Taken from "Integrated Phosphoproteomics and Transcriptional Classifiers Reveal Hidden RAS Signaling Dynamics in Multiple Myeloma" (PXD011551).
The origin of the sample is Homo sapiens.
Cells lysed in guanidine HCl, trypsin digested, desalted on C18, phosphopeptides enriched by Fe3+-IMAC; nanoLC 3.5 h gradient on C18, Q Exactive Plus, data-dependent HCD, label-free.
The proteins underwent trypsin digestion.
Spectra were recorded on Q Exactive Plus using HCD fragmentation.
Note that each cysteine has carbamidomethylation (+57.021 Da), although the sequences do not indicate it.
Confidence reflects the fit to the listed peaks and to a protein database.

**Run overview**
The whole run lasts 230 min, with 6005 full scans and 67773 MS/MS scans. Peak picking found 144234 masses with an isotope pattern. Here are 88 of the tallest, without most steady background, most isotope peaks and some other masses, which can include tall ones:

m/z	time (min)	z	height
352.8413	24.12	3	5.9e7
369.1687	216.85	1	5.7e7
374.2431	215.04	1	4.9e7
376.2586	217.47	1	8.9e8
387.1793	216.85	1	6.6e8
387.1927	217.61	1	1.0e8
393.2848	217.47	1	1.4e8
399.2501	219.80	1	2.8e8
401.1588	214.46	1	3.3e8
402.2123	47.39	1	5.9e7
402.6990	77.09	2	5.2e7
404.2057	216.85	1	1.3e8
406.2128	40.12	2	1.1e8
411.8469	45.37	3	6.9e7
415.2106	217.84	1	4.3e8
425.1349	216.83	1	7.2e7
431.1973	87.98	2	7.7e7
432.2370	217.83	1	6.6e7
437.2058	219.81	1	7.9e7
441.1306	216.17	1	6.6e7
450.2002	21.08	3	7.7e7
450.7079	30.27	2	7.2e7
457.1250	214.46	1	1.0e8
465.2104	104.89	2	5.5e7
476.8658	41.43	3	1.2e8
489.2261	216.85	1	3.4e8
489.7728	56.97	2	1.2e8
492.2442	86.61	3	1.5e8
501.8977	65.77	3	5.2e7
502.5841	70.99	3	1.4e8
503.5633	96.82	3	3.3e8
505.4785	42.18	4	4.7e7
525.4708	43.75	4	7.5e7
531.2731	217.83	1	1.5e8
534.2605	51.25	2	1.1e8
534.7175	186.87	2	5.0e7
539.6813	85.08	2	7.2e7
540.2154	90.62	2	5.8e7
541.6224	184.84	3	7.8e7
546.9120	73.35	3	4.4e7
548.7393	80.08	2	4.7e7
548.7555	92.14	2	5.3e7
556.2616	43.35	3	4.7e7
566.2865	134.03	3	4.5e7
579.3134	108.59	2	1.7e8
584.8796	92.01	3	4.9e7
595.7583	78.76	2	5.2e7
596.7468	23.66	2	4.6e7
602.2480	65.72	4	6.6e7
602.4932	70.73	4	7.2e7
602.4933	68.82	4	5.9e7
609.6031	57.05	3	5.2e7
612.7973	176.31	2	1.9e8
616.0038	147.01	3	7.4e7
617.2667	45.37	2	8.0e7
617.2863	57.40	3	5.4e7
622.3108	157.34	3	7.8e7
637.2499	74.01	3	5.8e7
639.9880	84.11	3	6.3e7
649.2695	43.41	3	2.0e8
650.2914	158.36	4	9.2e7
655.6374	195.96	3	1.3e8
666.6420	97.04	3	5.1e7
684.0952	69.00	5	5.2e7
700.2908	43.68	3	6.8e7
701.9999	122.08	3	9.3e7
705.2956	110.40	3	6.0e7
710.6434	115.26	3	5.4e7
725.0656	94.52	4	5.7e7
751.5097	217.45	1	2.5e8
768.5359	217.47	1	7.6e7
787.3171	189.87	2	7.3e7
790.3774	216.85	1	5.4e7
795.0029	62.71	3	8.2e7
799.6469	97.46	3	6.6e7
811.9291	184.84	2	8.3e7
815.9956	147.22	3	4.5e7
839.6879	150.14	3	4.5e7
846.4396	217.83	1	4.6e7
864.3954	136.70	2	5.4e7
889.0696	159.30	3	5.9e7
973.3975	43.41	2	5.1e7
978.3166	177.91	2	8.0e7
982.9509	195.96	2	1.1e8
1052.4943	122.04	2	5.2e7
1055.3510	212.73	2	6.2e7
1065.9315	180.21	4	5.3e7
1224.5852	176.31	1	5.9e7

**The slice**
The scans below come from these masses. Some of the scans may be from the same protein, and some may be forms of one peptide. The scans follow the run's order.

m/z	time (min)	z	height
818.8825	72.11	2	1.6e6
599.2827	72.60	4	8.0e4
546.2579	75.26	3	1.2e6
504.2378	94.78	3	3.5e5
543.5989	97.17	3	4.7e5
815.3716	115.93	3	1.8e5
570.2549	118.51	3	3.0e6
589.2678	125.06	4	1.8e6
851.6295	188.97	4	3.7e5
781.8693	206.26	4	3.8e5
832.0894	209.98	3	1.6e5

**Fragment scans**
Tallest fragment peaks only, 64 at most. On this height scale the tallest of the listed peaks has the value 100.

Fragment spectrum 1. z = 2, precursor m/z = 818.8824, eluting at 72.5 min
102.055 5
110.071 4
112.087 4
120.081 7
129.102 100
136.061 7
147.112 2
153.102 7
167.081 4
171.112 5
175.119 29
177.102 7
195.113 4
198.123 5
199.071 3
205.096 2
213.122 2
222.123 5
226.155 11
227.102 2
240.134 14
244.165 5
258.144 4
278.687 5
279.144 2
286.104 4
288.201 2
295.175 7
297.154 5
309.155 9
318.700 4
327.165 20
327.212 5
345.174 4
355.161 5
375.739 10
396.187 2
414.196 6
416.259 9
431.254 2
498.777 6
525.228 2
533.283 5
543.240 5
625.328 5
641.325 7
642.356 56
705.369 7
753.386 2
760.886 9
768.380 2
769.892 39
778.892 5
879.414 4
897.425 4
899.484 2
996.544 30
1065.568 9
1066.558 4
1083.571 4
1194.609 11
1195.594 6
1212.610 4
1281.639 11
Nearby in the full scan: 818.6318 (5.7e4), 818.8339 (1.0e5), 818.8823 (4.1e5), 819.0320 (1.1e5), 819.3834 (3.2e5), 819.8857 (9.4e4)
Putative peptide: [Acetyl]-SKSES[Phospho]PKEPEQLR
P(correct): 0.65
Alternative assignments: [Acetyl]-SKS[Phospho]ESPKEPEQLR, probability 0.35
The site of the modification is ambiguous.
Source protein: Heterogeneous nuclear ribonucleoprotein A1 (HNRNPA1, P09651) (or a close relative)
Assignments, assuming the first:
  175.119 y_1
  288.201 y_2
  416.259 y_3
  642.356 y_5
  899.484 y_7
  996.544 y_8
  498.777 y_8^2
  258.144 b_2
  345.174 b_3
  625.328 y_5-NH3
  753.386 y_6-H2O
  1065.568 y_9-H3PO4
  533.283 y_9-H3PO4^2
  1194.609 y_10-H3PO4
  1281.639 y_11-H3PO4
  641.325 y_11-H3PO4^2
  705.369 y_12-H3PO4^2
  240.134 b_2-H2O
  327.165 b_3-H2O
  543.240 b_5-H3PO4
  768.380 b_7-H3PO4
  897.425 b_8-H3PO4
  102.055 a_1
  769.892 parent-H3PO4^2
  226.155 internal-PK
  227.102 internal-EP
  355.161 internal-PEQ
  112.087 immonium R-NH3

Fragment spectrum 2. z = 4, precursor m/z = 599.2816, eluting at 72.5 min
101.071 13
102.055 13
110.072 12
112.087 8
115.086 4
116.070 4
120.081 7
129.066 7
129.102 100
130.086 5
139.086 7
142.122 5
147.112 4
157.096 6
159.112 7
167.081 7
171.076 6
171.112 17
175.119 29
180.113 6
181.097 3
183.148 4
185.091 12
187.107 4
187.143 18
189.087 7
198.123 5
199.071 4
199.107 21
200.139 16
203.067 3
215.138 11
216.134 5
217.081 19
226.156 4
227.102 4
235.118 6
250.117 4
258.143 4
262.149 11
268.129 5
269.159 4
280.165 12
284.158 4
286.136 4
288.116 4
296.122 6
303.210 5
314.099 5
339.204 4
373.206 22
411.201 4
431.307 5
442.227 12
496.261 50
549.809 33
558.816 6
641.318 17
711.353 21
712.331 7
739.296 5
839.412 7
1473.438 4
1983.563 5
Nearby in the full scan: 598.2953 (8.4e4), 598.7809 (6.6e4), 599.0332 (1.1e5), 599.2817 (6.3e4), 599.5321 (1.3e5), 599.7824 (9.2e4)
Putative peptide: TPSVAKS[Phospho]PEAKS[Phospho]PLQSQPHSR isolated at M+2
P(correct): 0.80
Alternative assignments: something else, probability 0.20
Source protein: Ena/VASP-like protein (EVL, Q9UI08), if the peptide is right
Assignments:
  175.119 y_1
  262.149 y_2
  496.261 y_4
  711.353 y_6
  839.412 y_7
  199.107 b_2
  286.136 b_3
  411.201 y_7-H2O^2
  181.097 b_2-H2O
  268.129 b_3-H2O
  284.158 b_6-NH3^2
  171.112 a_2
  258.143 a_3
  339.204 internal-PLQ
  101.071 immonium Q
  102.055 immonium E
  110.072 immonium H
  112.087 immonium R-NH3

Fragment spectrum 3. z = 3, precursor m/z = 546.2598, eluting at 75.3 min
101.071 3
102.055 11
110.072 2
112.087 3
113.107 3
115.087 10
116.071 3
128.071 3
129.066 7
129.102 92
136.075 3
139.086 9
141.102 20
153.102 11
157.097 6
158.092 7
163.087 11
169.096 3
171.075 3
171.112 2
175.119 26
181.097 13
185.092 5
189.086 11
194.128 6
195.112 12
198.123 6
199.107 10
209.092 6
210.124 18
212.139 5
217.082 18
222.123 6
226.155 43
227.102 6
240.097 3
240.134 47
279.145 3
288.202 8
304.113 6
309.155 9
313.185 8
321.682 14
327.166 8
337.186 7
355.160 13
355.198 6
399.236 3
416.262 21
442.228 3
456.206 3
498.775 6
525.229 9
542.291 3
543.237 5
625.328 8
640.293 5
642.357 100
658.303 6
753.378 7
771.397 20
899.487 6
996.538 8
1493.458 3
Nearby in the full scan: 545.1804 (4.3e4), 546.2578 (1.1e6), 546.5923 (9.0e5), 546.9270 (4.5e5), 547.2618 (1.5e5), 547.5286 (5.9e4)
Putative peptide: [Acetyl]-S[Phospho]KSESPKEPEQLR
P(correct): 0.65
Alternative assignments: [Acetyl]-SKS[Phospho]ESPKEPEQLR, probability 0.30
The site of the modification is ambiguous.
Source protein: Heterogeneous nuclear ribonucleoprotein A1 (HNRNPA1, P09651) (or a close relative)
Assignments, assuming the first:
  175.119 y_1
  288.202 y_2
  416.262 y_3
  642.357 y_5
  321.682 y_5^2
  771.397 y_6
  899.487 y_7
  996.538 y_8
  498.775 y_8^2
  542.291 y_9^2
  158.092 y_1-NH3
  399.236 y_3-NH3
  625.328 y_5-NH3
  753.378 y_6-H2O
  240.134 b_2-H3PO4
  327.166 b_3-H3PO4
  456.206 b_4-H3PO4
  543.237 b_5-H3PO4
  640.293 b_6-H3PO4
  157.097 internal-SP-CO
  185.092 internal-SP
  189.086 internal-SE-CO
  199.107 internal-EP-CO
  209.092 internal-EP-H2O
  217.082 internal-SE
  226.155 internal-PK
  227.102 internal-EP
  304.113 internal-SES
  313.185 internal-SPK
  337.186 internal-PKE-H2O
  355.160 internal-PEQ
  355.198 internal-PKE
  442.228 internal-ESPK
  101.071 immonium Q
  102.055 immonium E
  112.087 immonium R-NH3

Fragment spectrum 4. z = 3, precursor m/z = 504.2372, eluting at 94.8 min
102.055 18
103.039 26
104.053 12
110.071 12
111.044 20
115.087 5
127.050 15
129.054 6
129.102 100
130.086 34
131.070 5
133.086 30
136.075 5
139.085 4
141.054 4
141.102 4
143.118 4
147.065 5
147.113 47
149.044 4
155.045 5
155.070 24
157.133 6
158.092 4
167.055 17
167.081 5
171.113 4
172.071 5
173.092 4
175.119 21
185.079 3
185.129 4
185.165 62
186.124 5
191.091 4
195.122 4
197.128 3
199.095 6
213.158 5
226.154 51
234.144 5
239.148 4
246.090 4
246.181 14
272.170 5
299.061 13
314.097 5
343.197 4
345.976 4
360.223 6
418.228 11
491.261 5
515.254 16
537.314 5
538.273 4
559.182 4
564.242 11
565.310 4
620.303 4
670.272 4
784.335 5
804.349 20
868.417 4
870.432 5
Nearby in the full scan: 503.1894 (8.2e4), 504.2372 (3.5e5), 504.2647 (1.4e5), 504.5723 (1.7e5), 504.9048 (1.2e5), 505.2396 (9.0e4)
Putative peptide: VLGNPKS[Phospho]DEMNVK
P(correct): 0.99
Source protein: Myosin light polypeptide 6 (MYL6, P60660)
Assignments:
  147.113 y_1
  246.181 y_2
  360.223 y_3
  491.261 y_4
  620.303 y_5
  564.242 y_9^2
  213.158 b_2
  129.102 y_1-H2O
  130.086 y_1-NH3
  343.197 y_3-NH3
  804.349 y_7-H3PO4
  515.254 y_9-H3PO4^2
  185.165 a_2
  102.055 immonium E
  104.053 immonium M

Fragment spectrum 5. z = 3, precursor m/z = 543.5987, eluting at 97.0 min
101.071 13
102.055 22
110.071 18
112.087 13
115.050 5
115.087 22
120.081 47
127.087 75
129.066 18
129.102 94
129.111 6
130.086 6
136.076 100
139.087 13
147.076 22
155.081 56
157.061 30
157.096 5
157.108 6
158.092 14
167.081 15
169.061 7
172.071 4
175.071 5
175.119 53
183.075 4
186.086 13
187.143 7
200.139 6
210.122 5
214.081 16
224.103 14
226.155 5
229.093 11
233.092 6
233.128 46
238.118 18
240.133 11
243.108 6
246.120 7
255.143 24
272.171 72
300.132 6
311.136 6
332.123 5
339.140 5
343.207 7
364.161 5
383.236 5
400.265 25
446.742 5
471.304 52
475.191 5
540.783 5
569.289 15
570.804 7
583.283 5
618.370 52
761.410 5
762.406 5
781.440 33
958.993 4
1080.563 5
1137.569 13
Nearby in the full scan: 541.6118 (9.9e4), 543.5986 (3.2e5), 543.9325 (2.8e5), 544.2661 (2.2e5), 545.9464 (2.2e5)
Putative peptide: SSGPYGGGGQYFAKPR
P(correct): 0.99
Source protein: Heterogeneous nuclear ribonucleoprotein A1 (HNRNPA1, P09651)
Assignments:
  175.119 y_1
  272.171 y_2
  400.265 y_3
  471.304 y_4
  618.370 y_5
  781.440 y_6
  1080.563 y_10
  540.783 y_10^2
  1137.569 y_11
  569.289 y_11^2
  175.071 b_2
  157.108 y_1-H2O
  158.092 y_1-NH3
  255.143 y_2-NH3
  383.236 y_3-NH3
  446.742 y_7-NH3^2
  157.061 b_2-H2O
  214.081 b_3-H2O
  311.136 b_4-H2O
  147.076 a_2
  115.050 internal-GG
  127.087 internal-GP-CO
  155.081 internal-GP
  172.071 internal-GGG
  186.086 internal-GQ
  200.139 internal-AK
  226.155 internal-KP
  229.093 internal-GGGG
  243.108 internal-GGQ
  300.132 internal-GGGQ
  101.071 immonium Q
  112.087 immonium R-NH3
  120.081 immonium F
  136.076 immonium Y

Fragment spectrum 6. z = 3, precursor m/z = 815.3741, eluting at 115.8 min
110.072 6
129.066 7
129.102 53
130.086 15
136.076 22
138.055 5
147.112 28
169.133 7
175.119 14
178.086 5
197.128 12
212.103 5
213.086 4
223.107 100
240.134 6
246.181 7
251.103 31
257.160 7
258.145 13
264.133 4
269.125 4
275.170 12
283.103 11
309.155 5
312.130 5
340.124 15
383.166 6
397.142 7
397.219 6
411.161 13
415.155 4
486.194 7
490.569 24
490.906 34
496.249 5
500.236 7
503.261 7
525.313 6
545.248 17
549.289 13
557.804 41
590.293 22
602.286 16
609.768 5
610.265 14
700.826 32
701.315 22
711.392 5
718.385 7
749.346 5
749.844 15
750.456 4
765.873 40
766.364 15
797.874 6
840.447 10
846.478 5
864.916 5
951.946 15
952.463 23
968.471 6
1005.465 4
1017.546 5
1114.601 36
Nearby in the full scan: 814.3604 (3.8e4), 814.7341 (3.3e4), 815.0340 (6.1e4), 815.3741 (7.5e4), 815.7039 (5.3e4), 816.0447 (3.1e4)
Putative peptide: SYLS[Phospho]GGAGAAGGGGADPGNKKWEQK isolated at M+1
P(correct): 0.85
Alternative assignments: something else, probability 0.15
Source protein: Transcriptional repressor protein YY1 (YY1, P25490)
Assignments:
  147.112 y_1
  275.170 y_2
  590.293 y_4
  718.385 y_5
  846.478 y_6
  1017.546 y_8
  1114.601 y_9
  557.804 y_9^2
  251.103 b_2
  129.102 y_1-H2O
  130.086 y_1-NH3
  257.160 y_2-H2O
  258.145 y_2-NH3
  549.289 y_9-NH3^2
  223.107 a_2
  269.125 internal-PGN
  397.219 internal-PGNK
  525.313 internal-PGNKK
  711.392 internal-PGNKKW
  136.076 immonium Y

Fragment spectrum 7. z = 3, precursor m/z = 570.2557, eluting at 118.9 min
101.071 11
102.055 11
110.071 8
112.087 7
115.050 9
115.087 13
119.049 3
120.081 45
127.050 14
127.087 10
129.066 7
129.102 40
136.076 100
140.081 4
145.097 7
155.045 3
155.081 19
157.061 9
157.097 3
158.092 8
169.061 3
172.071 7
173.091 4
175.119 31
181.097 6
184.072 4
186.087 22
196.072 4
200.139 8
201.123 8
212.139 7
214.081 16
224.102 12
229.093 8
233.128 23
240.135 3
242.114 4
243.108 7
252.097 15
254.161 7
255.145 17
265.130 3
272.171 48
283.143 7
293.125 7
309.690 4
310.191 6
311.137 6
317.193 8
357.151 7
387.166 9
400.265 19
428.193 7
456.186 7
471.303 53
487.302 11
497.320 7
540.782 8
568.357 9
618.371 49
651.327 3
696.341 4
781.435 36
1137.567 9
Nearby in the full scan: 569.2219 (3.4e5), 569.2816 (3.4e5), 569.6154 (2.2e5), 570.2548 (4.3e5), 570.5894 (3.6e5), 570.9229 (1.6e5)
Compared with scan 5, this peptide measures about 79.97 Da heavier. The peaks in common include that scan's y_1, y_2, y_3, y_4, y_5, y_6 and y_10^2.
Putative peptide: SS[Phospho]GPYGGGGQYFAKPR
P(correct): 0.60
Alternative assignments: S[Phospho]SGPYGGGGQYFAKPR, probability 0.40
The site of the modification is ambiguous.
Source protein: Heterogeneous nuclear ribonucleoprotein A1 (HNRNPA1, P09651)
Assignments, assuming the first:
  175.119 y_1
  272.171 y_2
  400.265 y_3
  471.303 y_4
  618.371 y_5
  309.690 y_5^2
  781.435 y_6
  540.782 y_10^2
  158.092 y_1-NH3
  254.161 y_2-H2O
  255.145 y_2-NH3
  157.061 b_2-H3PO4
  214.081 b_3-H3PO4
  311.137 b_4-H3PO4
  115.050 internal-GG
  127.087 internal-GP-CO
  155.081 internal-GP
  172.071 internal-GGG
  186.087 internal-GQ
  200.139 internal-AK
  229.093 internal-GGGG
  243.108 internal-GGQ
  101.071 immonium Q
  112.087 immonium R-NH3
  120.081 immonium F
  136.076 immonium Y

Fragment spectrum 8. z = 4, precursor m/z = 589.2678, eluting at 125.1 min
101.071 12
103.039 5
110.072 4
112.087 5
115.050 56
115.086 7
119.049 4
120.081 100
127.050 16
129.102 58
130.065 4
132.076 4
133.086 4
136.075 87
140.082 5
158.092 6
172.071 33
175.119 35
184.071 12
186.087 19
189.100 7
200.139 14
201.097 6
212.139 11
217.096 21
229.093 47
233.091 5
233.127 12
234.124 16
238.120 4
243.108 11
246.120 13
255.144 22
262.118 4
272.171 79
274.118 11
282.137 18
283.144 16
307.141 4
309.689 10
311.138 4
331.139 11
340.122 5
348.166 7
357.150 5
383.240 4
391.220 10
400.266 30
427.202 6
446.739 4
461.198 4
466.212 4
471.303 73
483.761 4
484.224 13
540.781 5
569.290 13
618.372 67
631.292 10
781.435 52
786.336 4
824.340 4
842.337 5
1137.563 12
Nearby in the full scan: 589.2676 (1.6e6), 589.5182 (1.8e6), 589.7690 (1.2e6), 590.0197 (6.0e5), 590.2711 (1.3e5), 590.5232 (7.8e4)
Compared with scan 5, this peptide measures about 725.27 Da heavier. The peaks in common include scan 5's y_1, y_2, y_3, y_4, y_5, y_6, y_10^2 and y_11^2.
Putative peptide: GGNFGGRSS[Phospho]GPYGGGGQYFAKPR
P(correct): 0.60
Alternative assignments: GGNFGGRS[Phospho]SGPYGGGGQYFAKPR, probability 0.35
The site of the modification is ambiguous.
Source protein: Heterogeneous nuclear ribonucleoprotein A1 (HNRNPA1, P09651)
Assignments, assuming the first:
  175.119 y_1
  272.171 y_2
  400.266 y_3
  471.303 y_4
  618.372 y_5
  309.689 y_5^2
  781.435 y_6
  391.220 y_6^2
  483.761 y_8^2
  540.781 y_10^2
  569.290 y_11^2
  115.050 b_2
  229.093 b_3
  158.092 y_1-NH3
  255.144 y_2-NH3
  383.240 y_3-NH3
  446.739 y_7-NH3^2
  201.097 a_3
  172.071 internal-GN
  186.087 internal-GQ
  200.139 internal-AK
  234.124 internal-NF-CO
  243.108 internal-GGQ
  262.118 internal-NF
  283.144 internal-YF-CO
  311.138 internal-YF
  101.071 immonium Q
  112.087 immonium R-NH3
  120.081 immonium F
  136.075 immonium Y

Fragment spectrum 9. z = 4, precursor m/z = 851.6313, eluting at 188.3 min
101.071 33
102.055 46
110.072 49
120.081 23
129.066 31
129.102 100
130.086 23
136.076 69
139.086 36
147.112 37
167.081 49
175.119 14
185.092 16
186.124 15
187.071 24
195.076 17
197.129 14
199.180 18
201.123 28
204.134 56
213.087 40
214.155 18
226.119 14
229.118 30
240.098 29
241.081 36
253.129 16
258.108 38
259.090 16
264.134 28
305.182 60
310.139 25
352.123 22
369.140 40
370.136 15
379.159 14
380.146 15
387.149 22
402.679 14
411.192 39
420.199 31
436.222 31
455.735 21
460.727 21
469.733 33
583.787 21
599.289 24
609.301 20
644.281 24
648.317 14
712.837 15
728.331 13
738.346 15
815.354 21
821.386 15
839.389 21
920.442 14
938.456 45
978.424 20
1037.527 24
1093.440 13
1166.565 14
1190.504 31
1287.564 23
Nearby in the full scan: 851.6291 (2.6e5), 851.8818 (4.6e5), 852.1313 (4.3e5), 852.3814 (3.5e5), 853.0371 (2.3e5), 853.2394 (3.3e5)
Putative peptide: KDIDHETVVEEQIIGENS[Phospho]PPDYSEYMTGK
P(correct): 0.99
Source protein: Transcriptional repressor protein YY1 (YY1, P25490)
Assignments:
  147.112 y_1
  204.134 y_2
  305.182 y_3
  436.222 y_4
  599.289 y_5
  728.331 y_6
  815.354 y_7
  978.424 y_8
  1093.440 y_9
  1190.504 y_10
  1287.564 y_11
  644.281 y_11^2
  609.301 b_5
  738.346 b_6
  839.389 b_7
  420.199 b_7^2
  938.456 b_8
  469.733 b_8^2
  1037.527 b_9
  1166.565 b_10
  583.787 b_10^2
  648.317 b_11^2
  129.102 y_1-H2O
  130.086 y_1-NH3
  186.124 y_2-H2O
  226.119 b_2-H2O
  821.386 b_7-H2O
  411.192 b_7-H2O^2
  920.442 b_8-H2O
  460.727 b_8-H2O^2
  185.092 internal-PD-CO
  187.071 internal-GE
  201.123 internal-TV
  213.087 internal-PD
  229.118 internal-DI
  240.098 internal-EQ-H2O
  241.081 internal-EE-H2O
  258.108 internal-EQ
  259.090 internal-EE
  310.139 internal-PPD
  369.140 internal-EEQ-H2O
  380.146 internal-YSE
  387.149 internal-EEQ
  101.071 immonium Q
  102.055 immonium E
  110.072 immonium H
  136.076 immonium Y

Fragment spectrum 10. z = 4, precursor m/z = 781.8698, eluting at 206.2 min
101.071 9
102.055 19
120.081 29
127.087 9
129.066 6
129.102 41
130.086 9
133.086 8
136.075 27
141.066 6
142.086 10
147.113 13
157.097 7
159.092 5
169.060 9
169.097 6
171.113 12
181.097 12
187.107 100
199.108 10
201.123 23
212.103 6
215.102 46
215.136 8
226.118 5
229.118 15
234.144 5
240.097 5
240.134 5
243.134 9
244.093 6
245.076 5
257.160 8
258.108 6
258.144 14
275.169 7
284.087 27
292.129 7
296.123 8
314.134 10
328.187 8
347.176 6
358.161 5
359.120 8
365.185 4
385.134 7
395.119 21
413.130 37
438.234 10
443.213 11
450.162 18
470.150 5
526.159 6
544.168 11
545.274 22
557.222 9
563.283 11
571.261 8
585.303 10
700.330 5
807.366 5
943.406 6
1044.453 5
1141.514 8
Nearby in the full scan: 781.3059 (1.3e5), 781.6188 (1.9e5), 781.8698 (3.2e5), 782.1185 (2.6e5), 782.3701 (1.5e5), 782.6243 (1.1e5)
Putative peptide: DVLDIEQFS[Phospho]TVKGVELEPTDQDFYQK isolated at M+1
P(correct): 0.60
Alternative assignments: DVLDIEQFST[Phospho]VKGVELEPTDQDFYQK isolated at M+1, probability 0.25
The site of the modification is ambiguous.
Source protein: Isoform GRK6B of G protein-coupled receptor kinase 6 (GRK6, P43250-2) (or a close relative)
Assignments, assuming the first:
  147.113 y_1
  275.169 y_2
  438.234 y_3
  585.303 y_4
  700.330 y_5
  943.406 y_7
  1044.453 y_8
  1141.514 y_9
  571.261 y_9^2
  215.102 b_2
  328.187 b_3
  443.213 b_4
  129.102 y_1-H2O
  130.086 y_1-NH3
  257.160 y_2-H2O
  258.144 y_2-NH3
  187.107 a_2
  296.123 internal-PTD-H2O
  314.134 internal-PTD
  358.161 internal-DIE
  359.120 internal-DQD
  557.222 internal-PTDQD
  101.071 immonium Q
  102.055 immonium E
  120.081 immonium F
  136.075 immonium Y

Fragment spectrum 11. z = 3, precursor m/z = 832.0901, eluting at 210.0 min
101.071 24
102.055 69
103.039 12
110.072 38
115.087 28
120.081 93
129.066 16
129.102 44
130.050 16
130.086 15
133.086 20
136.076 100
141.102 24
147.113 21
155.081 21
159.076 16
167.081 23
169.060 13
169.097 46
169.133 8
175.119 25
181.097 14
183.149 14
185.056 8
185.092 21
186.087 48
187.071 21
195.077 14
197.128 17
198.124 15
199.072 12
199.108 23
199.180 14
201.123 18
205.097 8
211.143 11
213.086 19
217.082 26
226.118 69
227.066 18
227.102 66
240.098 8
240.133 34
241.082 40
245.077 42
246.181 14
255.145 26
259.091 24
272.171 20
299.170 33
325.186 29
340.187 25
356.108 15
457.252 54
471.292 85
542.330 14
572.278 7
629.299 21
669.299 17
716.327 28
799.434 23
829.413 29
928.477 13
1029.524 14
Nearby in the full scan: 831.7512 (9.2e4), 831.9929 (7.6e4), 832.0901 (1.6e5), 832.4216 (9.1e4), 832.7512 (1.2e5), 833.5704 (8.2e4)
Putative peptide: GQLISS[Phospho]PTFNAPAALFGEAAPQVK
P(correct): 0.60
Alternative assignments: GQLIS[Phospho]SPTFNAPAALFGEAAPQVK, probability 0.25; GQLISSPT[Phospho]FNAPAALFGEAAPQVK, probability 0.05
The site of the modification is ambiguous.
Source protein: Coiled-coil domain-containing protein 120 (CCDC120, Q96HB5)
Assignments, assuming the first:
  147.113 y_1
  246.181 y_2
  471.292 y_4
  542.330 y_5
  799.434 y_8
  186.087 b_2
  299.170 b_3
  129.102 y_1-H2O
  130.086 y_1-NH3
  169.060 b_2-NH3
  240.133 internal-APA
  325.186 internal-PQV
  101.071 immonium Q
  102.055 immonium E
  120.081 immonium F

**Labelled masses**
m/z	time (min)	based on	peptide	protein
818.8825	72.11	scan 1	[Acetyl]-SKSES[Phospho]PKEPEQLR (site uncertain)	HNRNPA1 (or a close relative)
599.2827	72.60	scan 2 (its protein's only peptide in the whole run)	TPSVAKS[Phospho]PEAKS[Phospho]PLQSQPHSR isolated at M+2 (uncertain)	EVL, if the peptide is right (rests on one peptide)
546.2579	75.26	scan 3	[Acetyl]-S[Phospho]KSESPKEPEQLR (site uncertain)	HNRNPA1 (or a close relative)
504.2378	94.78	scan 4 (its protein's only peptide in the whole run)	VLGNPKS[Phospho]DEMNVK	MYL6 (rests on one peptide)
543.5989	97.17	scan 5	SSGPYGGGGQYFAKPR	HNRNPA1
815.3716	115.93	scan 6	SYLS[Phospho]GGAGAAGGGGADPGNKKWEQK isolated at M+1	YY1
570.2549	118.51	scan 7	SS[Phospho]GPYGGGGQYFAKPR (site uncertain)	HNRNPA1
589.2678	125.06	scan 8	GGNFGGRSS[Phospho]GPYGGGGQYFAKPR (site uncertain)	HNRNPA1
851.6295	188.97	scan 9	KDIDHETVVEEQIIGENS[Phospho]PPDYSEYMTGK	YY1
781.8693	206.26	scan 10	DVLDIEQFS[Phospho]TVKGVELEPTDQDFYQK isolated at M+1 (site uncertain)	GRK6 (or a close relative)
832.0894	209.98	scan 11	GQLISS[Phospho]PTFNAPAALFGEAAPQVK (site uncertain)	CCDC120

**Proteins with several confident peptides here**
- Scans 1, 3, 5, 7 and 8: 3 peptides of Heterogeneous nuclear ribonucleoprotein A1 (HNRNPA1, P09651). These scans cover residues 2-14 and 330-352 of its 372 residues. 1 of the peptides could also come from a close relative.
- Scans 6 and 9: 2 peptides of Transcriptional repressor protein YY1 (YY1, P25490). These scans cover residues 184-208 and 230-258 of its 414 residues.